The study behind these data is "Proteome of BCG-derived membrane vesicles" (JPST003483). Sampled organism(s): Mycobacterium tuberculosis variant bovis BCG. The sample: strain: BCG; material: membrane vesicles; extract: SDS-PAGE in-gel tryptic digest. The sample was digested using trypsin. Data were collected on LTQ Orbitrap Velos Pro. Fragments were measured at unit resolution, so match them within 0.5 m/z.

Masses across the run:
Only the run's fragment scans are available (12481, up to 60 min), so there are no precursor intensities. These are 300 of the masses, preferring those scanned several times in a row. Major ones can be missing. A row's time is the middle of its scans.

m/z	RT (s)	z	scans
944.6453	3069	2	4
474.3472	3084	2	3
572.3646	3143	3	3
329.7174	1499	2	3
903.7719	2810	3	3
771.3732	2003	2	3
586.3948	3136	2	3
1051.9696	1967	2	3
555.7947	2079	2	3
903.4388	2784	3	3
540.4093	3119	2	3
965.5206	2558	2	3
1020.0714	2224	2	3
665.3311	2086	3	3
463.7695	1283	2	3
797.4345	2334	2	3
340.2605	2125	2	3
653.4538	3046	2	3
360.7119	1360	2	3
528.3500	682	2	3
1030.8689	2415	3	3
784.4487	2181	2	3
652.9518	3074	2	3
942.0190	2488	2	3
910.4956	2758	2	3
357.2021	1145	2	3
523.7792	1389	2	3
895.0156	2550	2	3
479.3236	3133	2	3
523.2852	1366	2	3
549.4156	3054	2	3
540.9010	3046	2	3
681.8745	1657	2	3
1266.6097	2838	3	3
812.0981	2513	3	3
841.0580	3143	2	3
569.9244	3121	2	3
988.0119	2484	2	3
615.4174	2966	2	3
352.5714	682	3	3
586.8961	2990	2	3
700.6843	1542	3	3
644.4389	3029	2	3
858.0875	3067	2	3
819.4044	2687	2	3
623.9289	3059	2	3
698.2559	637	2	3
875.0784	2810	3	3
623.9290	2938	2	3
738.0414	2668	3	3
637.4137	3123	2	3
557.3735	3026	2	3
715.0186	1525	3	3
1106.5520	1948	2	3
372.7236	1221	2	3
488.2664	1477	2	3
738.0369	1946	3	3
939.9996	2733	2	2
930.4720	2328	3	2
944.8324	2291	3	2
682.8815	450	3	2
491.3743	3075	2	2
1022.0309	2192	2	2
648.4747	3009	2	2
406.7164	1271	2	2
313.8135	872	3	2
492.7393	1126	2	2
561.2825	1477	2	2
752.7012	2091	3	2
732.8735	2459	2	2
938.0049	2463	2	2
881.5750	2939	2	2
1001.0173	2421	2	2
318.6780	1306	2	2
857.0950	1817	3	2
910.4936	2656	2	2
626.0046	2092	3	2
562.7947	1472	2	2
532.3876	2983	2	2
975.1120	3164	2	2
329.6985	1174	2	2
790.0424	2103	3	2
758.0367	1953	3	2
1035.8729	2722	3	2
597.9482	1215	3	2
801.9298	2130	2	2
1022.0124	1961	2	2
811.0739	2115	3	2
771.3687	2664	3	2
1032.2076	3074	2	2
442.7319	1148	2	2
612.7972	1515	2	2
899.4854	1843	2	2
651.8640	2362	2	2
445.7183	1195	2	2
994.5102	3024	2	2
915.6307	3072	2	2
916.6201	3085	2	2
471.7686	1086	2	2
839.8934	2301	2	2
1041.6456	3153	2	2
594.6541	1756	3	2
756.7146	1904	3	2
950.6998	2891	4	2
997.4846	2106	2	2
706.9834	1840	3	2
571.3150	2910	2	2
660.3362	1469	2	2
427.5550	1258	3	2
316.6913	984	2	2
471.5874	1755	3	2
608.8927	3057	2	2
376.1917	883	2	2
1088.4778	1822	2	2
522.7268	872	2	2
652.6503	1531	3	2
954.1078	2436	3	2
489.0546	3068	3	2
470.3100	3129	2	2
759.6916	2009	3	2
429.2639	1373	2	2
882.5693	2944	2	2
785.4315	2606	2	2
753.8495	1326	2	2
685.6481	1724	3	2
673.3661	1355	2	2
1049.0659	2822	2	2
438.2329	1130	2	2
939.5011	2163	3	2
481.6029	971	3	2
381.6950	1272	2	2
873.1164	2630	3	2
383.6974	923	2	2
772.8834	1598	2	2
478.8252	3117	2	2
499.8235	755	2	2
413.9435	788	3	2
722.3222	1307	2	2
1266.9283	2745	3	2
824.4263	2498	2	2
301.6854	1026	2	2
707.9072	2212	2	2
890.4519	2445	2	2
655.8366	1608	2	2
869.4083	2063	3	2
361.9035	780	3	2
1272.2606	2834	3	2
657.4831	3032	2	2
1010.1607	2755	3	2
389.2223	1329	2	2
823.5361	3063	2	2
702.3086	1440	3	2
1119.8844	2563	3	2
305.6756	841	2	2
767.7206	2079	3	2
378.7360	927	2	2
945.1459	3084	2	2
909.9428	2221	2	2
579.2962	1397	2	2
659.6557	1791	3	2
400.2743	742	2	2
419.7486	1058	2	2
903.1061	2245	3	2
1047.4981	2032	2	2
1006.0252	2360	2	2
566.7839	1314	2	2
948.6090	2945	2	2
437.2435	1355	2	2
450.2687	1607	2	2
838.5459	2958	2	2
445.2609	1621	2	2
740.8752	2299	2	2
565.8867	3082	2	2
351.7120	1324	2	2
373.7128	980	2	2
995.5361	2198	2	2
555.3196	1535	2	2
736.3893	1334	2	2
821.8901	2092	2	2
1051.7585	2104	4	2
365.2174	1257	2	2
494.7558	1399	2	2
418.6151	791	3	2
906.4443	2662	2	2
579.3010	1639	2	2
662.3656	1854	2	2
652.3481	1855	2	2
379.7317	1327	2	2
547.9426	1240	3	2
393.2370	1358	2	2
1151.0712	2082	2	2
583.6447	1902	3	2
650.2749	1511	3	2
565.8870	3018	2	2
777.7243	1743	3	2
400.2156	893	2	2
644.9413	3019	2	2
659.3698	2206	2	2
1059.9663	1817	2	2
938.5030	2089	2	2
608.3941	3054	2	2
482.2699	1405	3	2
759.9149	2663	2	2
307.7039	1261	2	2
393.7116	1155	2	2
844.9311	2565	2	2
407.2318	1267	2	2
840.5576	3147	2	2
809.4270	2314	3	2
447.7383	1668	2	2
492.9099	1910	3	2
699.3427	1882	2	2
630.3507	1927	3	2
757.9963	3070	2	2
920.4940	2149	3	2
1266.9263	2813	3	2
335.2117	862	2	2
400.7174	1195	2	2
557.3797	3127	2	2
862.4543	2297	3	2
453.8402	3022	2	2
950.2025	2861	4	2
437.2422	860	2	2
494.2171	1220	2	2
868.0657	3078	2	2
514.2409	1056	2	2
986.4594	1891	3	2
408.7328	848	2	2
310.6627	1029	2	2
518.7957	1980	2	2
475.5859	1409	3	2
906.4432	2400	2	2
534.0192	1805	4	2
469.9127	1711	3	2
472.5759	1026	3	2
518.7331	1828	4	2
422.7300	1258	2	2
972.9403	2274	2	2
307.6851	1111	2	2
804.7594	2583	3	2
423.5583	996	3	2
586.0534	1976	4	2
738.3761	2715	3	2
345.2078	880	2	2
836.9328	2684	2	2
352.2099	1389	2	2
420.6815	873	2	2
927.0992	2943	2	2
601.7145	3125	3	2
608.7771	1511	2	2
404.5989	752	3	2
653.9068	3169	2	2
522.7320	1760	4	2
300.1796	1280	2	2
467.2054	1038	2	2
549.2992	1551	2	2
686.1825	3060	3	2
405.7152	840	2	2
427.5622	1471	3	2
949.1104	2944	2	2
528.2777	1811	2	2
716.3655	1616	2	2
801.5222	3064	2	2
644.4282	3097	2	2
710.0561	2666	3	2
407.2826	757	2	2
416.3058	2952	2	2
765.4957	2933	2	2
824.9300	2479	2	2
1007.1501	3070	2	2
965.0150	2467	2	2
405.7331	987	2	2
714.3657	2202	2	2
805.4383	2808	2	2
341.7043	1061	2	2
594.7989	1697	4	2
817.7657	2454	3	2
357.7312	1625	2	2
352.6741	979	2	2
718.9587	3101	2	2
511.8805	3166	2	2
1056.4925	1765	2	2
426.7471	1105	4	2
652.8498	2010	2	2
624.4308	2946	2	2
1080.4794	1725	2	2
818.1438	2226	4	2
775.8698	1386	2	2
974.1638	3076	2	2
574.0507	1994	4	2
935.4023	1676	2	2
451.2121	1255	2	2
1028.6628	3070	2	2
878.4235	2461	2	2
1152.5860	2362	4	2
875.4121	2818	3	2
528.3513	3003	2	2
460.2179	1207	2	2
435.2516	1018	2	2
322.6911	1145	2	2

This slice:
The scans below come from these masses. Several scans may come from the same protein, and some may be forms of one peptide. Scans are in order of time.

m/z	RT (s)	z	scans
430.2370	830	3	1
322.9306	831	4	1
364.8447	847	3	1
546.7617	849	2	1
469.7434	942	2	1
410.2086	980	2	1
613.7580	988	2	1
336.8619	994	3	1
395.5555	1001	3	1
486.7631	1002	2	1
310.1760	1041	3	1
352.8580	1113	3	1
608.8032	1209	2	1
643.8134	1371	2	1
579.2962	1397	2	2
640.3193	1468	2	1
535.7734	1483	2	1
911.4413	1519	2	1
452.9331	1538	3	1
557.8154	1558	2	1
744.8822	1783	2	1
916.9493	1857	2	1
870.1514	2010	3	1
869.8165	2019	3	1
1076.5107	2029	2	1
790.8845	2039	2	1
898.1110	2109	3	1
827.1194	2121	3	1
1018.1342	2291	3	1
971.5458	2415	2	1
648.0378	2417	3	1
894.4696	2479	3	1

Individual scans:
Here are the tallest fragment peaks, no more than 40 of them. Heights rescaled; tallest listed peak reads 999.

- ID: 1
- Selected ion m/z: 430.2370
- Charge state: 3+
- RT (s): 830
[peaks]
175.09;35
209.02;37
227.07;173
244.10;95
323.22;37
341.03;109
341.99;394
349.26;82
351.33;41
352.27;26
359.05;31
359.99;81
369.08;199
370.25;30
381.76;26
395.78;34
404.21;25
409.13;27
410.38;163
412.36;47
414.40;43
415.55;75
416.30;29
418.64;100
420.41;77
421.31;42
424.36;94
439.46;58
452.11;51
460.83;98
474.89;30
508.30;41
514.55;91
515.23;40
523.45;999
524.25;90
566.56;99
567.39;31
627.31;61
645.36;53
Leading candidate: SRPATGGHRPPR (prob. 0.99)
Protein: Serine/threonine-protein kinase PknA (pknA, P9WI83)
Peak assignments: {"175.09": "y(1)", "227.07": "b(2)-NH3", "244.10": "b(2)", "341.03": "b(3)", "349.26": "y(10)³⁺", "359.99": "y(6)²⁺", "369.08": "y(3)", "370.25": "y(3)+i", "412.36": "b(4)", "424.36": "p-H2O³⁺", "439.46": "y(8)²⁺", "460.83": "b(9)²⁺", "474.89": "y(9)²⁺", "508.30": "y(4)-NH3", "523.45": "y(10)²⁺", "627.31": "b(7)", "645.36": "y(5)-NH3"}

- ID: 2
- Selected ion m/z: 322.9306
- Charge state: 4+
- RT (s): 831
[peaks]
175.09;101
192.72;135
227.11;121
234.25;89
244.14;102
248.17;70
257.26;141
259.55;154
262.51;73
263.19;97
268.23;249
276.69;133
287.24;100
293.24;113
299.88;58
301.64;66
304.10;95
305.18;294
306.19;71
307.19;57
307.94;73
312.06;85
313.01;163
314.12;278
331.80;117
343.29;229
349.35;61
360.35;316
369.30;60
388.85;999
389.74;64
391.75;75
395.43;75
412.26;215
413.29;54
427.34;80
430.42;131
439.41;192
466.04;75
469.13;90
Same neutral mass as scan 1, at another charge and at about the same time. The peaks in common include scan 1's b(2), b(4), y(1), y(3), y(6)²⁺ and y(8)²⁺.
Leading candidate: SRPATGGHRPPR (prob. 0.99)
Protein: Serine/threonine-protein kinase PknA (pknA, P9WI83)
Peak assignments: {"175.09": "y(1)", "227.11": "b(2)-NH3", "244.14": "b(2)", "257.26": "b(5)²⁺", "314.12": "b(7)²⁺", "360.35": "y(6)²⁺", "369.30": "y(3)", "388.85": "y(7)²⁺", "412.26": "b(4)", "413.29": "b(4)+i", "439.41": "y(8)²⁺"}

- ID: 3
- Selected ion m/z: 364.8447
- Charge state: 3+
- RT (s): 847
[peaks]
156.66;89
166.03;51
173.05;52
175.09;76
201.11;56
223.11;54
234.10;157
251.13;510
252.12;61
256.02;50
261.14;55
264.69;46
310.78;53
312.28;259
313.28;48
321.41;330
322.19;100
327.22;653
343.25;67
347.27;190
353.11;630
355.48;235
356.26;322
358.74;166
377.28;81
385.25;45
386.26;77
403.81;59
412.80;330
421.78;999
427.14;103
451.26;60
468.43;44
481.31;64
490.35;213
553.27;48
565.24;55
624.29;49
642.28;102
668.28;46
Leading candidate: LHAEGGTDHR (prob. 0.99)
Protein: UPF0053 protein Rv2366c (Rv2366c, P9WFP1)
Peak assignments: {"156.66": "y(2)²⁺", "175.09": "y(1)", "223.11": "a(2)", "234.10": "b(2)-NH3", "251.13": "b(2)", "264.69": "y(4)²⁺", "312.28": "y(2)", "321.41": "y(6)²⁺ or y(9)-H2O³⁺", "327.22": "y(9)³⁺", "358.74": "p-H2O³⁺", "377.28": "y(7)-H2O²⁺", "386.26": "y(7)²⁺", "412.80": "y(8)-H2O²⁺", "421.78": "y(8)²⁺", "427.14": "y(3)", "451.26": "b(4)", "490.35": "y(9)²⁺", "565.24": "b(6)", "624.29": "y(6)-H2O", "642.28": "y(6)"}

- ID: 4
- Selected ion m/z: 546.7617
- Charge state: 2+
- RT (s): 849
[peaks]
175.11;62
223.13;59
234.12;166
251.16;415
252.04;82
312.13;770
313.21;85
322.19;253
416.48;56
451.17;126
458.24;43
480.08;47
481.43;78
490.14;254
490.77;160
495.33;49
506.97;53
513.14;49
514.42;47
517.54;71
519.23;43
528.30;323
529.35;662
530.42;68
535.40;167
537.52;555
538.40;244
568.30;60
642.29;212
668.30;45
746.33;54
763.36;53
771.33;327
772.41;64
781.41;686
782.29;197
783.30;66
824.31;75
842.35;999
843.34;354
The same neutral mass as scan 3, in a different charge state and at about the same time. Recurring here: that scan's b(2), b(4), y(1), y(2) and y(6).
Leading candidate: LHAEGGTDHR (prob. 0.99)
Protein: UPF0053 protein Rv2366c (Rv2366c, P9WFP1)
Peak assignments: {"175.11": "y(1)", "223.13": "a(2)", "234.12": "b(2)-NH3", "251.16": "b(2)", "312.13": "y(2)", "322.19": "b(3)", "451.17": "b(4)", "490.14": "b(5)-H2O or y(9)²⁺", "528.30": "y(4)", "537.52": "p-H2O²⁺", "568.30": "y(5)-NH3", "642.29": "y(6)", "763.36": "b(8)-H2O", "771.33": "y(7)", "772.41": "y(7)+i", "781.41": "b(8)", "782.29": "b(8)+i", "824.31": "y(8)-H2O", "842.35": "y(8)", "843.34": "y(8)+i"}

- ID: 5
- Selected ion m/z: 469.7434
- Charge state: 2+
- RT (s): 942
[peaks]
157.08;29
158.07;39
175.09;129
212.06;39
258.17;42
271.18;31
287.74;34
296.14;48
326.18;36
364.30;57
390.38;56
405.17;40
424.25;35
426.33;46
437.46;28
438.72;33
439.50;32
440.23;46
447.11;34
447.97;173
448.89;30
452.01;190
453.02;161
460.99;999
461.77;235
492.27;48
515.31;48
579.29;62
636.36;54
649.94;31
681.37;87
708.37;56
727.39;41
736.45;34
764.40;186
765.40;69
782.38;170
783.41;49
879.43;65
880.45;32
Leading candidate: RTFSSGQR (prob. 0.99)
Protein: Serine/threonine-protein kinase PknA (pknA, P9WI83)
Peak assignments: {"157.08": "y(1)-H2O", "158.07": "y(1)-NH3", "175.09": "y(1)", "258.17": "b(2)", "405.17": "b(3)", "460.99": "p-H2O²⁺", "492.27": "b(4)", "579.29": "b(5)", "636.36": "b(6)", "681.37": "y(6)", "764.40": "b(7)", "782.38": "y(7)", "783.41": "y(7)+i"}

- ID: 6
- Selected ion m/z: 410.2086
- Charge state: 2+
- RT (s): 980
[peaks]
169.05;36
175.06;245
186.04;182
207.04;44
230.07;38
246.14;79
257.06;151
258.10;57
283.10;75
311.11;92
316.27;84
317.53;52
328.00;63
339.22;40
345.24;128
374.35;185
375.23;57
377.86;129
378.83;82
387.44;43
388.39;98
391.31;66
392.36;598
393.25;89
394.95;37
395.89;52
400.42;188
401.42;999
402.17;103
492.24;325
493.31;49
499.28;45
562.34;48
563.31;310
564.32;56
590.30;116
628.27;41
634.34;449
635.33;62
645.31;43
Leading candidate: ANAAM(+15.99)VAR (prob. 0.99)
Protein: Putative arylamide transporter (Rv2571c, P9WL89)
Peak assignments: {"169.05": "b(2)-NH3", "175.06": "y(1)", "186.04": "b(2)", "246.14": "y(2)", "257.06": "b(3)", "311.11": "b(4)-NH3", "345.24": "y(3)", "401.42": "p-H2O²⁺", "492.24": "y(4)", "493.31": "y(4)+i", "563.31": "y(5)", "564.32": "y(5)+i", "628.27": "b(7)-NH3", "634.34": "y(6)", "635.33": "y(6)+i", "645.31": "b(7)"}

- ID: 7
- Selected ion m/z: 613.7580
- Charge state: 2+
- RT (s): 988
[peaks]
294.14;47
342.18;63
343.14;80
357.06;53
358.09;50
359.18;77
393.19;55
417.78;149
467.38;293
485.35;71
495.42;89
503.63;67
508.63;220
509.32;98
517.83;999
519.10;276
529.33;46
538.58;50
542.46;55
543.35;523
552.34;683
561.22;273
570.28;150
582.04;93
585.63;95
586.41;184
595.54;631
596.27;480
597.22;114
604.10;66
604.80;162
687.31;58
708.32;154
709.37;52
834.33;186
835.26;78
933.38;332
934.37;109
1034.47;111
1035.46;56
Leading candidate: HHDEPAM(+15.99)VTSS (prob. 0.99)
Protein: Probable cytochrome c oxidase subunit 1 (ctaD, P9WP71)
Peak assignments: {"294.14": "y(3)", "393.19": "y(4)", "417.78": "b(7)²⁺", "467.38": "b(8)²⁺", "517.83": "b(9)²⁺", "519.10": "b(4)", "561.22": "b(10)²⁺", "604.80": "p-H2O²⁺", "687.31": "b(6)", "708.32": "y(7)", "709.37": "y(7)+i", "834.33": "b(7)", "835.26": "b(7)+i", "933.38": "b(8)", "1034.47": "b(9)", "1035.46": "b(9)+i"}

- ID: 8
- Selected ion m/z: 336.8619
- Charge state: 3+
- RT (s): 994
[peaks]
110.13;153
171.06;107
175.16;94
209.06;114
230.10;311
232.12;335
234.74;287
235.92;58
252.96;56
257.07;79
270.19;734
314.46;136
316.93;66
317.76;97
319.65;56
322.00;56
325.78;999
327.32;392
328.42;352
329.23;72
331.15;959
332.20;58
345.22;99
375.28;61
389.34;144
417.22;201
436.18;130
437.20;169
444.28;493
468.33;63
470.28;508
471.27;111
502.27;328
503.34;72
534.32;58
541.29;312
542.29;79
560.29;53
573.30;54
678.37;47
Leading candidate: LRAEAHVGR (prob. 0.99)
Protein: Probable cytochrome c oxidase subunit 1 (ctaD, P9WP71)
Peak assignments: {"110.13": "imm H", "171.06": "b(3)²⁺", "175.16": "y(1)", "232.12": "y(2)", "234.74": "y(4)²⁺", "270.19": "b(2) or y(5)²⁺", "331.15": "y(3)", "389.34": "b(7)²⁺", "468.33": "y(4)", "470.28": "b(4)", "471.27": "b(4)+i", "541.29": "b(5)", "542.29": "b(5)+i", "678.37": "b(6)"}

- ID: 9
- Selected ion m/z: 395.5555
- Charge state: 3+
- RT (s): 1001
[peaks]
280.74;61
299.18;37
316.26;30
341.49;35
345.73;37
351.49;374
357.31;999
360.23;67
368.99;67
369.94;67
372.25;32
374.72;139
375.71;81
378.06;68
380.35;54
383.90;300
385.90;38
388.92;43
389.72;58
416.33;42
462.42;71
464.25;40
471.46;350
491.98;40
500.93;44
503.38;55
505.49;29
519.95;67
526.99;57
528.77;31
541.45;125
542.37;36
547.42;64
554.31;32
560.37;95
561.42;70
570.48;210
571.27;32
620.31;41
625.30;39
Leading candidate: DQRPGAGSLRK (prob. 0.99)
Protein: UPF0053 protein Rv2366c (Rv2366c, P9WFP1)
Peak assignments: {"357.31": "y(10)³⁺", "372.25": "a(3)", "416.33": "y(3)", "471.46": "y(9)²⁺", "503.38": "y(4)", "554.31": "b(5)", "560.37": "y(5)", "625.30": "b(6)"}

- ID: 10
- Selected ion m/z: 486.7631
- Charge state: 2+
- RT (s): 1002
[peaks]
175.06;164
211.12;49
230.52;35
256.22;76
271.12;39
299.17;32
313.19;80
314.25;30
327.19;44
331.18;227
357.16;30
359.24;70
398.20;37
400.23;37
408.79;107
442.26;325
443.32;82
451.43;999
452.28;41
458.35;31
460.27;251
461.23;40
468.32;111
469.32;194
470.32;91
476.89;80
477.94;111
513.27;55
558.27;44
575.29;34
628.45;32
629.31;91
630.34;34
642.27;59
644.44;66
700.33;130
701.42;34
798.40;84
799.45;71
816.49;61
Leading candidate: GVVAADERR (prob. 0.99)
Protein: UPF0053 protein Rv2366c (Rv2366c, P9WFP1)
Peak assignments: {"175.06": "y(1)", "256.22": "b(3)", "299.17": "a(4)", "313.19": "y(2)-H2O", "327.19": "b(4)", "331.18": "y(2)", "359.24": "y(6)²⁺", "398.20": "b(5)", "408.79": "y(7)²⁺", "442.26": "y(3)-H2O", "443.32": "y(3)-H2O+i", "458.35": "y(8)²⁺", "460.27": "y(3)", "461.23": "y(3)+i", "477.94": "p-H2O²⁺", "513.27": "b(6)", "558.27": "y(4)-NH3", "575.29": "y(4)", "628.45": "y(5)-H2O", "629.31": "y(5)-NH3", "630.34": "y(5)-NH3+i", "642.27": "b(7)", "700.33": "y(6)-NH3", "701.42": "y(6)-NH3+i", "798.40": "b(8)", "816.49": "y(7)"}

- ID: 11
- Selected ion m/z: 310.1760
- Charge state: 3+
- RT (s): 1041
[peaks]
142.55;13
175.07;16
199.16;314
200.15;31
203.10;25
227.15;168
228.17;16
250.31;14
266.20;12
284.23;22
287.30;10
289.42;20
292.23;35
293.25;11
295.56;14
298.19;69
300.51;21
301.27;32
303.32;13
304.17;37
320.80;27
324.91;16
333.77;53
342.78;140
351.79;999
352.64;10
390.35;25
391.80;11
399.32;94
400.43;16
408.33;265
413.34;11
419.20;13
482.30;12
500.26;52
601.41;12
Leading candidate: LITTTDHK (prob. 0.99)
Protein: Probable cytochrome c oxidase subunit 1 (ctaD, P9WP71)
Peak assignments: {"199.16": "a(2)", "227.15": "b(2)", "284.23": "y(2)", "292.23": "y(5)-H2O²⁺", "301.27": "y(5)²⁺", "342.78": "y(6)-H2O²⁺", "351.79": "y(6)²⁺", "399.32": "y(3)", "400.43": "y(3)+i", "408.33": "y(7)²⁺", "500.26": "y(4)"}

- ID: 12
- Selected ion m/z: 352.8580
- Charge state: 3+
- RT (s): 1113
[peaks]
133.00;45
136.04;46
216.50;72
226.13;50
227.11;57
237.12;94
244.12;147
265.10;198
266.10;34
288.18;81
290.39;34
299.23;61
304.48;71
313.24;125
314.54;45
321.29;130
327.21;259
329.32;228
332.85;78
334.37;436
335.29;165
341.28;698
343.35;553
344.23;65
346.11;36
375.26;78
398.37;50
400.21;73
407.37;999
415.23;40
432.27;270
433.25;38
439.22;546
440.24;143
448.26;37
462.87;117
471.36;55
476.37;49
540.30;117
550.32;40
Relative to scan 9, the neutral mass is about 128.09 Da lighter. Moved by the same mass, divided by the ion's charge: scan 9's y(3) to 288.18 (y(2) here), y(4) to 375.26 (y(3) here), y(5) to 432.27 (y(4) here), y(9)²⁺ to 407.37 (y(8)²⁺ here).
Leading candidate: DQRPGAGSLR (prob. 0.99)
Protein: UPF0053 protein Rv2366c (Rv2366c, P9WFP1)
Peak assignments: {"226.13": "b(2)-H2O", "227.11": "b(2)-NH3", "244.12": "b(2)", "288.18": "y(2)", "313.24": "b(6)²⁺", "329.32": "y(7)²⁺", "375.26": "y(3)", "400.21": "b(3)", "407.37": "y(8)²⁺", "415.23": "y(4)-NH3", "432.27": "y(4)", "433.25": "y(4)+i", "471.36": "y(9)²⁺"}

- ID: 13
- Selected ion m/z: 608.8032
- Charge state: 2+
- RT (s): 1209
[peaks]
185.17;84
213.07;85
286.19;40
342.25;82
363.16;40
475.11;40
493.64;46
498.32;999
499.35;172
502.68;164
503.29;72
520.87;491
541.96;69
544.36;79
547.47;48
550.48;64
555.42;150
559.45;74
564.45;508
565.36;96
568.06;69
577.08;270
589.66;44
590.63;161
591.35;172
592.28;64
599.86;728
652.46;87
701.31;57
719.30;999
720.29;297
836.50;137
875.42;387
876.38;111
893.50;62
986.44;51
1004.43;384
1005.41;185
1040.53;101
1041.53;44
Leading candidate: VIERPGPSGM(+15.99)SA (prob. 0.99)
Protein: Putative arylamide transporter (Rv2571c, P9WL89)
Peak assignments: {"185.17": "a(2)", "213.07": "b(2)", "342.25": "b(3)", "363.16": "y(4)-H2O", "498.32": "b(4)", "499.35": "b(4)+i", "502.68": "y(10)²⁺", "520.87": "b(10)²⁺", "555.42": "b(11)-H2O²⁺", "559.45": "y(11)²⁺", "564.45": "b(11)²⁺", "599.86": "p-H2O²⁺", "652.46": "b(6)", "701.31": "y(8)-H2O", "719.30": "y(8)", "720.29": "y(8)+i", "836.50": "b(8)", "875.42": "y(9)", "876.38": "y(9)+i", "893.50": "b(9)", "986.44": "y(10)-H2O", "1004.43": "y(10)", "1005.41": "y(10)+i", "1040.53": "b(10)", "1041.53": "b(10)+i"}

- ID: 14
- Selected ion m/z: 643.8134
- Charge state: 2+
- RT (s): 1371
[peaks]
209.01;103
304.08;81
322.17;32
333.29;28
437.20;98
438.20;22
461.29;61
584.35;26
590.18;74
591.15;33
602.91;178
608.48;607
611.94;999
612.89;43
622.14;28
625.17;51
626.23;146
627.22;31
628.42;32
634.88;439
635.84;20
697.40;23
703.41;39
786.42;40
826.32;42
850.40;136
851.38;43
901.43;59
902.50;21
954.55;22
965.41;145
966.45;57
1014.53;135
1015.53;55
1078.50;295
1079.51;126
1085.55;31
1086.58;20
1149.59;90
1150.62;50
Leading candidate: HALDM(+15.99)LEQTGR (prob. 0.99)
Protein: Serine/threonine-protein kinase PknA (pknA, P9WI83)
Peak assignments: {"209.01": "b(2)", "304.08": "b(3)-H2O", "322.17": "b(3)", "333.29": "y(3)", "437.20": "b(4)", "438.20": "b(4)+i", "461.29": "y(4)", "584.35": "b(5)", "590.18": "y(5)", "591.15": "y(5)+i", "634.88": "p-H2O²⁺", "697.40": "b(6)", "703.41": "y(6)", "826.32": "b(7)", "850.40": "y(7)", "851.38": "y(7)+i", "954.55": "b(8)", "965.41": "y(8)", "966.45": "y(8)+i", "1078.50": "y(9)", "1079.51": "y(9)+i", "1149.59": "y(10)", "1150.62": "y(10)+i"}

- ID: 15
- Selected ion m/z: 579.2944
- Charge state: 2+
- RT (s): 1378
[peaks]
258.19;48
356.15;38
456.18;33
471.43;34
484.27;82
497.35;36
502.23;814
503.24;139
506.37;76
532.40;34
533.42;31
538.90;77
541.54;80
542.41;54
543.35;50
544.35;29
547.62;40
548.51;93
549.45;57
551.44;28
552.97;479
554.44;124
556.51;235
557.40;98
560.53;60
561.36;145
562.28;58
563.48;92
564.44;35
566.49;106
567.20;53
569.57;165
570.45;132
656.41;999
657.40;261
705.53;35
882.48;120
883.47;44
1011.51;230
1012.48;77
Leading candidate: LRGESLPEEQ (prob. 0.99)
Protein: Conserved membrane protein of uncharacterized function (A4S10_00564, A0A045HT80)
Peak assignments: {"258.19": "y(2)-H2O", "456.18": "b(4)", "484.27": "y(4)-H2O", "502.23": "y(4)", "503.24": "y(4)+i", "656.41": "b(6)", "657.40": "b(6)+i", "882.48": "b(8)", "883.47": "b(8)+i", "1011.51": "b(9)", "1012.48": "b(9)+i"}

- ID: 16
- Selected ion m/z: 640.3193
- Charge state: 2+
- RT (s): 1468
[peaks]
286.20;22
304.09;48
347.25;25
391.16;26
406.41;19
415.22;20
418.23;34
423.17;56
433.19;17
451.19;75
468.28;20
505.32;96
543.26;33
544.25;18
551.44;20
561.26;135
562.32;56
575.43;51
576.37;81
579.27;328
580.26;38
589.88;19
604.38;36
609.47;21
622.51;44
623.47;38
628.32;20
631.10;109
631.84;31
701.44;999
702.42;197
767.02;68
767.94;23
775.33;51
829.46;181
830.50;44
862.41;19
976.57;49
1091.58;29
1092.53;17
Leading candidate: TSDFQPVSATAR (prob. 0.99)
Protein: Hsp70 family protein (DKC2_0340, A0AAQ2Z2H8)
Peak assignments: {"286.20": "b(3)-H2O", "304.09": "b(3)", "347.25": "y(3)", "418.23": "y(4)", "423.17": "a(4)", "433.19": "b(4)-H2O", "451.19": "b(4)", "505.32": "y(5)", "561.26": "b(5)-H2O", "579.27": "b(5)", "580.26": "b(5)+i", "604.38": "y(6)", "631.10": "p-H2O²⁺", "701.44": "y(7)", "702.42": "y(7)+i", "775.33": "b(7)", "829.46": "y(8)", "830.50": "y(8)+i", "862.41": "b(8)", "976.57": "y(9)", "1091.58": "y(10)", "1092.53": "y(10)+i"}

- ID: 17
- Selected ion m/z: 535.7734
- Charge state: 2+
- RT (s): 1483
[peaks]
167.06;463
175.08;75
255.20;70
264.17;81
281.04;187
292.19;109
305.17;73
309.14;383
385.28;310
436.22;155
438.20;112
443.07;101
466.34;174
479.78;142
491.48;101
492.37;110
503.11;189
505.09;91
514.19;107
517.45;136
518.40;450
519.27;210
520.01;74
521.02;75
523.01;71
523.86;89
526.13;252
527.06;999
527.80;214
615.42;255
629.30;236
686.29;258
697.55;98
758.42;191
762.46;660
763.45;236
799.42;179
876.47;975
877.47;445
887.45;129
Leading candidate: H(+57.02)NFTELPR (prob. 0.60); else (+57.02)-HNFTELPR (prob. 0.30)
Protein: Probable cytochrome c oxidase subunit 1 (ctaD, P9WP71)
Peak assignments (top candidate): {"167.06": "a(1)", "175.08": "y(1)", "255.20": "y(2)-NH3", "281.04": "a(2)", "292.19": "b(2)-NH3", "309.14": "b(2)", "385.28": "y(3)", "438.20": "b(3)-H2O", "514.19": "y(4)", "527.06": "p-H2O²⁺", "615.42": "y(5)", "686.29": "b(5)", "762.46": "y(6)", "763.45": "y(6)+i", "799.42": "b(6)", "876.47": "y(7)", "877.47": "y(7)+i"}

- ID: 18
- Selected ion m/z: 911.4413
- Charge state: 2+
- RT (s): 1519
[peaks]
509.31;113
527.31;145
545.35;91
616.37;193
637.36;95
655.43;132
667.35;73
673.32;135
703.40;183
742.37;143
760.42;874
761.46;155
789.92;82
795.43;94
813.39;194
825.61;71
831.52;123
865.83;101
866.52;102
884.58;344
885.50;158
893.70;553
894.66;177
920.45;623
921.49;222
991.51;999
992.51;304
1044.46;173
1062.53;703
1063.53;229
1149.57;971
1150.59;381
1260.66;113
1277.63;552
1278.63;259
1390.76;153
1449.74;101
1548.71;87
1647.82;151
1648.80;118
Leading candidate: ATASTLQSAAC(+57.02)GSNEVVR (prob. 0.99)
Protein: Putative arylamide transporter (Rv2571c, P9WL89)
Peak assignments: {"527.31": "b(6)-H2O", "545.35": "b(6)", "616.37": "y(5)", "655.43": "b(7)-H2O", "673.32": "b(7)", "703.40": "y(6)", "742.37": "b(8)-H2O or y(7)-H2O", "760.42": "y(7) or b(8)", "789.92": "y(15)²⁺", "813.39": "b(9)-H2O", "825.61": "y(16)²⁺", "831.52": "b(9)", "884.58": "b(10)-H2O", "920.45": "y(8)", "921.49": "y(8)+i", "991.51": "y(9)", "992.51": "y(9)+i", "1044.46": "b(11)-H2O or y(10)-H2O", "1062.53": "y(10)", "1063.53": "y(10)+i", "1149.57": "y(11)", "1150.59": "y(11)+i", "1260.66": "y(12)-NH3", "1277.63": "y(12)", "1278.63": "y(12)+i", "1390.76": "y(13)", "1449.74": "b(15)", "1548.71": "b(16)", "1647.82": "b(17)", "1648.80": "b(17)+i"}

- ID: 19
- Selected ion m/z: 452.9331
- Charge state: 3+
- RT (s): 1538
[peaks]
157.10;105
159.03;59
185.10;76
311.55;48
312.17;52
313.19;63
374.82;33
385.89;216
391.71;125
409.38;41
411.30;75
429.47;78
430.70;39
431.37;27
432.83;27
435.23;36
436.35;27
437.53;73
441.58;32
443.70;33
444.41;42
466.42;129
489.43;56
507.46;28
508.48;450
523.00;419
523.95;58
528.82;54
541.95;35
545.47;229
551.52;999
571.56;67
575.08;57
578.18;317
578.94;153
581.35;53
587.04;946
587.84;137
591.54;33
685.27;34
Leading candidate: ALQIAHAAGLVHR (prob. 0.99)
Protein: Serine/threonine-protein kinase PknA (pknA, P9WI83)
Peak assignments: {"185.10": "b(2)", "312.17": "y(2)", "313.19": "b(3)", "391.71": "y(11)³⁺", "411.30": "y(3)", "466.42": "y(9)²⁺", "523.00": "y(10)²⁺", "581.35": "y(5)", "587.04": "y(11)²⁺"}

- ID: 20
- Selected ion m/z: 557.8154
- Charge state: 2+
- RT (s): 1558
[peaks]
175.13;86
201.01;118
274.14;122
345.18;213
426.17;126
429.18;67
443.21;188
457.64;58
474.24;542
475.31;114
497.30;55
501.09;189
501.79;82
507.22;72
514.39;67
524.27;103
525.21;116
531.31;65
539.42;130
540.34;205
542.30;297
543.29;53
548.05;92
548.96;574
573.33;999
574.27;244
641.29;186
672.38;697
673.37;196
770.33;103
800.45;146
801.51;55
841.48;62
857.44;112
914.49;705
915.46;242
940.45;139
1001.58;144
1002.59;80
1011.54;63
Leading candidate: LSGGQVVEAVR (prob. 0.99)
Protein: Uncharacterized protein Rv2560 (Rv2560, P9WLA1) (or a close relative)
Peak assignments: {"175.13": "y(1)", "201.01": "b(2)", "274.14": "y(2)", "345.18": "y(3)", "426.17": "b(5)-NH3", "429.18": "y(8)²⁺", "443.21": "b(5)", "457.64": "y(9)²⁺", "474.24": "y(4)", "475.31": "y(4)+i", "514.39": "a(6)", "524.27": "b(6)-H2O", "525.21": "b(6)-NH3", "542.30": "b(6)", "543.29": "b(6)+i", "548.96": "p-H2O²⁺", "573.33": "y(5)", "574.27": "y(5)+i", "641.29": "b(7)", "672.38": "y(6)", "673.37": "y(6)+i", "770.33": "b(8)", "800.45": "y(7)", "801.51": "y(7)+i", "841.48": "b(9)", "857.44": "y(8)", "914.49": "y(9)", "915.46": "y(9)+i", "940.45": "b(10)", "1001.58": "y(10)", "1002.59": "y(10)+i"}

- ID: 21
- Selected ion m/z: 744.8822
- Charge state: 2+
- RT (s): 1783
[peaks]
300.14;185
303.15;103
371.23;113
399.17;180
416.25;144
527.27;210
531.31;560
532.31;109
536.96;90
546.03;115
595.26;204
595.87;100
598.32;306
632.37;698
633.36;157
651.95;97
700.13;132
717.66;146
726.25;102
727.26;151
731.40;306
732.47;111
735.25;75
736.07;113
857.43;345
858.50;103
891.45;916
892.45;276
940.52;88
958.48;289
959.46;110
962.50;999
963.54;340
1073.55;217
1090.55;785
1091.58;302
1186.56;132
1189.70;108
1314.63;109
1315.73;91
Leading candidate: ADIVQAC(+57.02)VTDLQR (prob. 0.99)
Protein: Putative arylamide transporter (Rv2571c, P9WL89)
Peak assignments: {"300.14": "b(3)", "303.15": "y(2)", "371.23": "a(4)", "399.17": "b(4)", "416.25": "y(3)", "527.27": "b(5)", "531.31": "y(4)", "532.31": "y(4)+i", "536.96": "y(9)-H2O²⁺", "546.03": "y(9)²⁺", "595.26": "y(10)²⁺", "598.32": "b(6)", "632.37": "y(5)", "633.36": "y(5)+i", "651.95": "y(11)²⁺", "731.40": "y(6)", "732.47": "y(6)+i", "736.07": "p-H2O²⁺", "857.43": "b(8)", "858.50": "b(8)+i", "891.45": "y(7)", "892.45": "y(7)+i", "940.52": "b(9)-H2O", "958.48": "b(9)", "959.46": "b(9)+i", "962.50": "y(8)", "963.54": "y(8)+i", "1073.55": "b(10)", "1090.55": "y(9)", "1091.58": "y(9)+i", "1186.56": "b(11)", "1189.70": "y(10)", "1314.63": "b(12)", "1315.73": "b(12)+i"}

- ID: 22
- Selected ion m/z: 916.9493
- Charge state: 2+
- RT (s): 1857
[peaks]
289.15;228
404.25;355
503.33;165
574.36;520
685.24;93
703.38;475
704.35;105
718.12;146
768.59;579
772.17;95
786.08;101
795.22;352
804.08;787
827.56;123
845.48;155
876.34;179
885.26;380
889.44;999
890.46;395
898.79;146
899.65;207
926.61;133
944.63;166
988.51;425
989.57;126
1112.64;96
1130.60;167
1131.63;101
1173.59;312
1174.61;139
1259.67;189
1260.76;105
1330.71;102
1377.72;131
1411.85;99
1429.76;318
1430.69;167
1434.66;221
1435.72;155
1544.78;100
Leading candidate: LIATGGM(+15.99)GQVWEAVDNR (prob. 0.99)
Protein: Serine/threonine-protein kinase PknA (pknA, P9WI83)
Peak assignments: {"289.15": "y(2)", "404.25": "y(3)", "503.33": "y(4)", "574.36": "y(5)", "703.38": "y(6)", "704.35": "y(6)+i", "718.12": "y(13)²⁺", "768.59": "y(14)²⁺", "804.08": "y(15)²⁺", "827.56": "b(9)-H2O", "845.48": "b(9)", "889.44": "y(7)", "890.46": "y(7)+i", "926.61": "b(10)-H2O", "944.63": "b(10)", "988.51": "y(8)", "989.57": "y(8)+i", "1112.64": "b(11)-H2O", "1130.60": "b(11)", "1131.63": "b(11)+i", "1173.59": "y(10)", "1174.61": "y(10)+i", "1259.67": "b(12)", "1260.76": "b(12)+i", "1330.71": "b(13)", "1377.72": "y(12)", "1411.85": "b(14)-H2O", "1429.76": "b(14)", "1430.69": "b(14)+i", "1434.66": "y(13)", "1435.72": "y(13)+i", "1544.78": "b(15)"}

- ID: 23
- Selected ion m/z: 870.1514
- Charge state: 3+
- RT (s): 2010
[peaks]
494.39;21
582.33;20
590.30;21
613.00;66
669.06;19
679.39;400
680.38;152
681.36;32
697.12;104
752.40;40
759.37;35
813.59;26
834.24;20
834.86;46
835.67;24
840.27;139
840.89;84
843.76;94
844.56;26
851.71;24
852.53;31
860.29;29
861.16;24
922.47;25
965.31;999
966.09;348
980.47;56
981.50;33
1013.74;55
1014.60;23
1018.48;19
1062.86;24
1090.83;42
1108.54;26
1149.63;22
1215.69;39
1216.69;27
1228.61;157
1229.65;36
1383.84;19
Leading candidate: KLSGGQVVEAVRPAPPVGWPPGPQLA selected as M+1 (prob. 0.60); else other (prob. 0.40)
Protein: Uncharacterized protein Rv2560 (Rv2560, P9WLA1) (or a close relative), if the peptide is right
Peak assignments: {"582.33": "y(6)", "613.00": "b(12)²⁺", "679.39": "y(7)", "680.38": "y(7)+i", "697.12": "b(14)²⁺", "752.40": "b(8)-NH3", "840.27": "b(25)³⁺", "843.76": "b(17)²⁺", "922.47": "y(9)", "965.31": "b(19)²⁺", "1013.74": "b(20)²⁺", "1090.83": "b(22)²⁺", "1215.69": "y(12)", "1216.69": "y(12)+i", "1383.84": "y(14)"}

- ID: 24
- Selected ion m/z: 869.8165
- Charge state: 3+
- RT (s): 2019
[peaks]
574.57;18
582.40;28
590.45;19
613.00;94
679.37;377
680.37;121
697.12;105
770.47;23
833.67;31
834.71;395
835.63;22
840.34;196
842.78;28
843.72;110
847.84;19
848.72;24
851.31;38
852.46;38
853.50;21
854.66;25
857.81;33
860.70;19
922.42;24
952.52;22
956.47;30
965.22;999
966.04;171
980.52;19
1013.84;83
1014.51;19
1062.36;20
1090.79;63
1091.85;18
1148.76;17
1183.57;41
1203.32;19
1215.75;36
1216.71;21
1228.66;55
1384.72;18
Leading candidate: KLSGGQVVEAVRPAPPVGWPPGPQLA (prob. 0.90)
Protein: Uncharacterized protein Rv2560 (Rv2560, P9WLA1) (or a close relative)
Peak assignments: {"582.40": "y(6)", "613.00": "b(12)²⁺", "679.37": "y(7)", "680.37": "y(7)+i", "697.12": "b(14)²⁺", "770.47": "y(15)²⁺", "834.71": "b(17)-H2O²⁺", "840.34": "b(25)³⁺", "843.72": "b(17)²⁺", "922.42": "y(9)", "952.52": "b(10)-NH3", "965.22": "b(19)²⁺", "1013.84": "b(20)²⁺", "1090.79": "b(22)²⁺", "1183.57": "y(24)²⁺", "1215.75": "y(12)", "1216.71": "y(12)+i"}

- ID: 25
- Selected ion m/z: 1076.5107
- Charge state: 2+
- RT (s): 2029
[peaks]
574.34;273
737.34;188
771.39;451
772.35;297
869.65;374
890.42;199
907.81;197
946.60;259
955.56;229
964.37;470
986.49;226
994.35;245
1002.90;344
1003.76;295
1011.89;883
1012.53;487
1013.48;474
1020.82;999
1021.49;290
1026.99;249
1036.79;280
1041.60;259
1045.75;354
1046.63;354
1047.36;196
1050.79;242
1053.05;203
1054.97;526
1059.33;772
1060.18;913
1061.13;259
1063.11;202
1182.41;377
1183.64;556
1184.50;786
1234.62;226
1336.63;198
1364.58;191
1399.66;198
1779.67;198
Leading candidate: unidentified

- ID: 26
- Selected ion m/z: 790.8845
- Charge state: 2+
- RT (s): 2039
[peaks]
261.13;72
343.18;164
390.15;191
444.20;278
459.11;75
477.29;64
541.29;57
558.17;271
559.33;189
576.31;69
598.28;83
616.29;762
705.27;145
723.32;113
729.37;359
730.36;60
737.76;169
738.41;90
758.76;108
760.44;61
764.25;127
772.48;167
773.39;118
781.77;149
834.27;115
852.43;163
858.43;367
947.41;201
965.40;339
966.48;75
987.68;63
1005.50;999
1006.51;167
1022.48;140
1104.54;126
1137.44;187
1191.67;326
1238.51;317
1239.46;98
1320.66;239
Leading candidate: M(+15.99)IESVFELGDTPAR (prob. 0.99)
Protein: UPF0053 protein Rv2366c (Rv2366c, P9WFP1)
Peak assignments: {"261.13": "b(2)", "343.18": "y(3)", "390.15": "b(3)", "444.20": "y(4)", "459.11": "b(4)-H2O", "477.29": "b(4)", "541.29": "y(5)-H2O", "558.17": "b(5)-H2O", "576.31": "b(5)", "598.28": "y(6)-H2O", "616.29": "y(6)", "705.27": "b(6)-H2O", "723.32": "b(6)", "729.37": "y(7)", "730.36": "y(7)+i", "781.77": "p-H2O²⁺", "834.27": "b(7)-H2O", "852.43": "b(7)", "858.43": "y(8)", "947.41": "b(8)-H2O", "965.40": "b(8)", "966.48": "b(8)+i", "1005.50": "y(9)", "1006.51": "y(9)+i", "1022.48": "b(9)", "1104.54": "y(10)", "1137.44": "b(10)", "1191.67": "y(11)", "1238.51": "b(11)", "1239.46": "b(11)+i", "1320.66": "y(12)"}

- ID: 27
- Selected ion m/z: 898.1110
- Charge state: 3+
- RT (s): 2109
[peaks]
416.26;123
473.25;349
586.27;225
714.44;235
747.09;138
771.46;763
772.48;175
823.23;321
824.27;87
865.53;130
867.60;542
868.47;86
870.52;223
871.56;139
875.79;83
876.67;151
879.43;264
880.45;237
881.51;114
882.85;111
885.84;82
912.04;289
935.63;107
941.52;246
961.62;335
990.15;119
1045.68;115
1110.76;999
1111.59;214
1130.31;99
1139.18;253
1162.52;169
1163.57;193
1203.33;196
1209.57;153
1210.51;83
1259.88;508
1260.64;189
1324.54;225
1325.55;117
Leading candidate: VIDQFGYGDDVDPASTAAVGQLGQLR (prob. 0.99)
Protein: Hsp70 family protein (DKC2_0340, A0AAQ2Z2H8)
Peak assignments: {"416.26": "y(3)", "473.25": "y(4)", "586.27": "y(5) or b(5)-NH3", "714.44": "y(6)", "747.09": "b(14)²⁺", "771.46": "y(7)", "772.48": "y(7)+i", "823.23": "b(7)", "824.27": "b(7)+i", "867.60": "b(17)-H2O²⁺", "870.52": "y(8)", "871.56": "y(8)+i", "876.67": "b(17)²⁺", "912.04": "b(18)²⁺", "935.63": "y(19)²⁺", "941.52": "y(9)", "961.62": "b(19)²⁺", "990.15": "b(20)²⁺", "1045.68": "y(21)²⁺", "1110.76": "b(22)²⁺", "1139.18": "b(23)²⁺", "1203.33": "b(24)²⁺", "1209.57": "b(11)", "1210.51": "b(11)+i", "1259.88": "b(25)²⁺", "1324.54": "b(12)", "1325.55": "b(12)+i"}

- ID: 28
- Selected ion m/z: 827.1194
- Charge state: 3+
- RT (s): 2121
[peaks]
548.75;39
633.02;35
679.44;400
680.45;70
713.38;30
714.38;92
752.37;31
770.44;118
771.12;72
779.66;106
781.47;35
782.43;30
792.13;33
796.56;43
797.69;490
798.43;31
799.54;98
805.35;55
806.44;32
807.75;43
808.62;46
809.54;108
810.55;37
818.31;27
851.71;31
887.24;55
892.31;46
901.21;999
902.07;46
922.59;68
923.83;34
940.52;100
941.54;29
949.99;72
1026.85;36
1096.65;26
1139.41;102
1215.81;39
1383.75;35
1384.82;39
Against scan 24, the neutral mass is about 128.09 Da lighter. Shared peaks include scan 24's y(7) and y(12). Moved by the same mass, divided by the ion's charge: that scan's b(14)²⁺ to 633.02 (b(13)²⁺ here), b(17)²⁺ to 779.66 (b(16)²⁺ here), b(19)²⁺ to 901.21 (b(18)²⁺ here), b(22)²⁺ to 1026.85 (b(21)²⁺ here).
Leading candidate: LSGGQVVEAVRPAPPVGWPPGPQLA (prob. 0.90)
Protein: Uncharacterized protein Rv2560 (Rv2560, P9WLA1) (or a close relative)
Peak assignments: {"633.02": "b(13)²⁺", "679.44": "y(7)", "680.45": "y(7)+i", "752.37": "b(8)-H2O", "770.44": "b(8) or y(15)²⁺", "779.66": "b(16)²⁺", "901.21": "b(18)²⁺", "940.52": "b(10)", "941.54": "b(10)+i", "1026.85": "b(21)²⁺", "1096.65": "b(11)", "1139.41": "b(23)²⁺", "1215.81": "y(12)", "1383.75": "y(14)"}

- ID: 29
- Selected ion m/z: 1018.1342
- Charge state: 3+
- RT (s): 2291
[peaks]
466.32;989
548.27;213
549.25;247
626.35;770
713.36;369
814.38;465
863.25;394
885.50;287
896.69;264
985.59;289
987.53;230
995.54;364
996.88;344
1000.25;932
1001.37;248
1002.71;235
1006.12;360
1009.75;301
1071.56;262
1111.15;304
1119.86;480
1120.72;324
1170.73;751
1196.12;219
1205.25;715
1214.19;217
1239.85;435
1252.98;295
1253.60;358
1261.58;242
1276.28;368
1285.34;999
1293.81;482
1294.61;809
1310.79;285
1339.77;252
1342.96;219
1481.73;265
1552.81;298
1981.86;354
Leading candidate: YGEVVTVDDPWGYGNSLEWATSC(+57.02)PPPR (prob. 0.90)
Protein: Probable cytochrome c oxidase subunit 1 (ctaD, P9WP71)
Peak assignments: {"466.32": "y(4)", "548.27": "b(5)", "626.35": "y(5)", "713.36": "y(6)", "814.38": "y(7)", "885.50": "y(8)", "896.69": "y(16)²⁺", "1071.56": "y(9)", "1111.15": "b(20)-H2O²⁺", "1119.86": "b(20)²⁺", "1170.73": "b(21)²⁺", "1205.25": "b(22)-H2O²⁺", "1214.19": "b(22)²⁺", "1252.98": "y(22)²⁺", "1261.58": "b(11)", "1285.34": "b(23)-H2O²⁺", "1293.81": "b(23)²⁺ or y(23)-H2O²⁺", "1342.96": "b(24)²⁺ or y(24)-H2O²⁺", "1481.73": "b(13)", "1981.86": "b(18)"}

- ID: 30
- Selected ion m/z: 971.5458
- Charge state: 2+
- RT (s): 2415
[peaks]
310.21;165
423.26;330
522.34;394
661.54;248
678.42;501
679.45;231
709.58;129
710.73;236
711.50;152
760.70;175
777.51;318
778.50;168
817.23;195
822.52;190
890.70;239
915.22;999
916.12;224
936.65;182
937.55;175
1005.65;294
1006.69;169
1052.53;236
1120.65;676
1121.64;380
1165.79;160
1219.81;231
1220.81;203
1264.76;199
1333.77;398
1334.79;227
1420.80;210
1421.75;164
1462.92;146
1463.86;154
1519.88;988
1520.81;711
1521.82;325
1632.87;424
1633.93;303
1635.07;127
Leading candidate: IPVIGENVDDIVGVVYLK (prob. 0.99)
Protein: UPF0053 protein Rv2366c (Rv2366c, P9WFP1)
Peak assignments: {"310.21": "b(3)", "423.26": "y(3)", "522.34": "y(4)", "678.42": "y(6)", "679.45": "y(6)+i", "760.70": "y(14)²⁺", "777.51": "y(7)", "778.50": "y(7)+i", "817.23": "y(15)²⁺", "822.52": "b(8)", "890.70": "y(8)", "915.22": "y(17)²⁺", "937.55": "b(9)", "1005.65": "y(9)", "1006.69": "y(9)+i", "1052.53": "b(10)", "1120.65": "y(10)", "1121.64": "y(10)+i", "1219.81": "y(11)", "1220.81": "y(11)+i", "1264.76": "b(12)", "1333.77": "y(12)", "1334.79": "y(12)+i", "1420.80": "b(14)", "1421.75": "b(14)+i", "1462.92": "y(13)", "1463.86": "y(13)+i", "1519.88": "y(14)", "1520.81": "y(14)+i", "1632.87": "y(15)", "1633.93": "y(15)+i"}

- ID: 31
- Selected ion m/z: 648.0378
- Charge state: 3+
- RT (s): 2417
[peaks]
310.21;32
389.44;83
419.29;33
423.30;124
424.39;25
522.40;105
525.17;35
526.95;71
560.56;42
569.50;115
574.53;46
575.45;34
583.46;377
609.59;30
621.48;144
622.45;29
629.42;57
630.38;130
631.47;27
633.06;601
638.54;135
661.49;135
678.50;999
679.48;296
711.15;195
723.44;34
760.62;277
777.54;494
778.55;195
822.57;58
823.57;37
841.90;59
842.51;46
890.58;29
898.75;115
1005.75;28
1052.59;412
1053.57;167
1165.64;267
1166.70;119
The same neutral mass as scan 30, in a different charge state and at about the same time. Recurring here: that scan's b(8), b(10), y(3), y(4), y(6), y(7), y(8) and y(9).
Leading candidate: IPVIGENVDDIVGVVYLK (prob. 0.99)
Protein: UPF0053 protein Rv2366c (Rv2366c, P9WFP1)
Peak assignments: {"310.21": "b(3)", "389.44": "y(7)²⁺", "423.30": "y(3)", "424.39": "y(3)+i", "522.40": "y(4)", "526.95": "b(10)²⁺", "574.53": "b(11)-H2O²⁺", "583.46": "b(11)²⁺", "609.59": "b(6)", "621.48": "y(5)", "622.45": "y(5)+i", "633.06": "b(12)²⁺", "661.49": "b(13)²⁺ or y(6)-NH3", "678.50": "y(6)", "679.48": "y(6)+i", "711.15": "b(14)²⁺", "723.44": "b(7)", "760.62": "y(14)²⁺ or b(15)²⁺", "777.54": "y(7)", "778.55": "y(7)+i", "822.57": "b(8)", "823.57": "b(8)+i", "890.58": "y(8)", "898.75": "b(17)²⁺", "1005.75": "y(9)", "1052.59": "b(10)", "1053.57": "b(10)+i", "1165.64": "b(11)", "1166.70": "b(11)+i"}

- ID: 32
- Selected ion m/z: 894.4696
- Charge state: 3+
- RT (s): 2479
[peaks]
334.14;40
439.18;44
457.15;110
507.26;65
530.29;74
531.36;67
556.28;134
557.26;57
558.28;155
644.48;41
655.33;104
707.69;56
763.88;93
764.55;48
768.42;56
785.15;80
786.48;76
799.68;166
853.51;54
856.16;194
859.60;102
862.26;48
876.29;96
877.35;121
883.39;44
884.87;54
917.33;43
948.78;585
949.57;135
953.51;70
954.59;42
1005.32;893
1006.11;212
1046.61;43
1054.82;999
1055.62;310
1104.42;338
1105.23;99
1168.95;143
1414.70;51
Leading candidate: ESEEVVLNALALM(+15.99)ELTHAALPGMVK (prob. 0.95)
Protein: Ketoacyl reductase (A4S10_01638, A0A045KIY9)
Peak assignments: {"457.15": "b(4)-H2O", "556.28": "b(5)-H2O", "557.26": "b(5)-H2O+i", "644.48": "y(6)", "655.33": "b(6)-H2O", "707.69": "y(13)²⁺", "763.88": "y(14)²⁺ or b(14)-H2O²⁺", "799.68": "y(15)²⁺", "856.16": "y(16)²⁺", "948.78": "y(18)²⁺ or b(17)²⁺", "953.51": "b(9)-H2O", "954.59": "b(9)-H2O+i", "1005.32": "y(19)²⁺", "1054.82": "y(20)²⁺", "1104.42": "y(21)²⁺", "1168.95": "y(22)²⁺"}

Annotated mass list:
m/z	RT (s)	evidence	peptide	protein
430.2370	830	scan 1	SRPATGGHRPPR	pknA
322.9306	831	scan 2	SRPATGGHRPPR	pknA
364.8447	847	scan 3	LHAEGGTDHR	Rv2366c
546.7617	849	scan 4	LHAEGGTDHR	Rv2366c
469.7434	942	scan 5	RTFSSGQR	pknA
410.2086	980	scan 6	ANAAM(+15.99)VAR	Rv2571c
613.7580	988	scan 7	HHDEPAM(+15.99)VTSS	ctaD
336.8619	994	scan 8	LRAEAHVGR	ctaD
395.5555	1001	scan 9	DQRPGAGSLRK	Rv2366c
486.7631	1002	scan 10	GVVAADERR	Rv2366c
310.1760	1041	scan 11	LITTTDHK	ctaD
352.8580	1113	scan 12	DQRPGAGSLR	Rv2366c
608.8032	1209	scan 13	VIERPGPSGM(+15.99)SA	Rv2571c
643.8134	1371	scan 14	HALDM(+15.99)LEQTGR	pknA
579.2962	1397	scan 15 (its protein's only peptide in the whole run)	LRGESLPEEQ	Conserved membrane protein of uncharacterized function (A0A045HT80) (rests on one peptide)
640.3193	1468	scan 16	TSDFQPVSATAR	Hsp70 family protein (A0AAQ2Z2H8)
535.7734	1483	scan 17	H(+57.02)NFTELPR (site uncertain)	ctaD
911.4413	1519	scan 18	ATASTLQSAAC(+57.02)GSNEVVR	Rv2571c
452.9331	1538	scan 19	ALQIAHAAGLVHR	pknA
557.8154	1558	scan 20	LSGGQVVEAVR	Rv2560 (or a close relative)
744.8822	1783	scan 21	ADIVQAC(+57.02)VTDLQR	Rv2571c
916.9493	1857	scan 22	LIATGGM(+15.99)GQVWEAVDNR	pknA
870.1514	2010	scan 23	KLSGGQVVEAVRPAPPVGWPPGPQLA selected as M+1 (uncertain)	Rv2560 (or a close relative), if the peptide is right
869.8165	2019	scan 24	KLSGGQVVEAVRPAPPVGWPPGPQLA	Rv2560 (or a close relative)
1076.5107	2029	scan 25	unknown	-
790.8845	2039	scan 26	M(+15.99)IESVFELGDTPAR	Rv2366c
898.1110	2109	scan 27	VIDQFGYGDDVDPASTAAVGQLGQLR	Hsp70 family protein (A0AAQ2Z2H8)
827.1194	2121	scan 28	LSGGQVVEAVRPAPPVGWPPGPQLA	Rv2560 (or a close relative)
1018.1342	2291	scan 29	YGEVVTVDDPWGYGNSLEWATSC(+57.02)PPPR	ctaD
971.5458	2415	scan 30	IPVIGENVDDIVGVVYLK	Rv2366c
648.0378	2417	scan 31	IPVIGENVDDIVGVVYLK	Rv2366c
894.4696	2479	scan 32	ESEEVVLNALALM(+15.99)ELTHAALPGMVK	Ketoacyl reductase (A0A045KIY9)

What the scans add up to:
- Scans 1, 2, 5, 14, 19 and 22: 5 peptides of Serine/threonine-protein kinase PknA (pknA, P9WI83). These scans cover residues 18-34, 117-140 and 319-338 of its 431 residues.
- Scans 3, 4, 9, 10, 12, 26, 30 and 31: 6 peptides of UPF0053 protein Rv2366c (Rv2366c, P9WFP1). These scans cover residues 41-51, 179-201, 234-251 and 399-408 of its 435 residues.
- Scans 6, 13, 18 and 21: 4 peptides of Putative arylamide transporter (Rv2571c, P9WL89). These scans cover residues 228-235 and 313-355 of its 355 residues.
- Scans 7, 8, 11, 17 and 29: 5 peptides of Probable cytochrome c oxidase subunit 1 (ctaD, P9WP71). These scans cover residues 31-38, 501-535 and 554-573 of its 573 residues.
- Scans 16 and 27: 2 peptides of Hsp70 family protein (DKC2_0340, A0AAQ2Z2H8). These scans cover residues 184-195 and 212-237 of its 620 residues.
- Scans 20, 24 and 28: 3 peptides of Uncharacterized protein Rv2560 (Rv2560, P9WLA1). These scans cover residues 300-325 of its 325 residues. Each could also come from a close relative. Scan 23 may belong here too.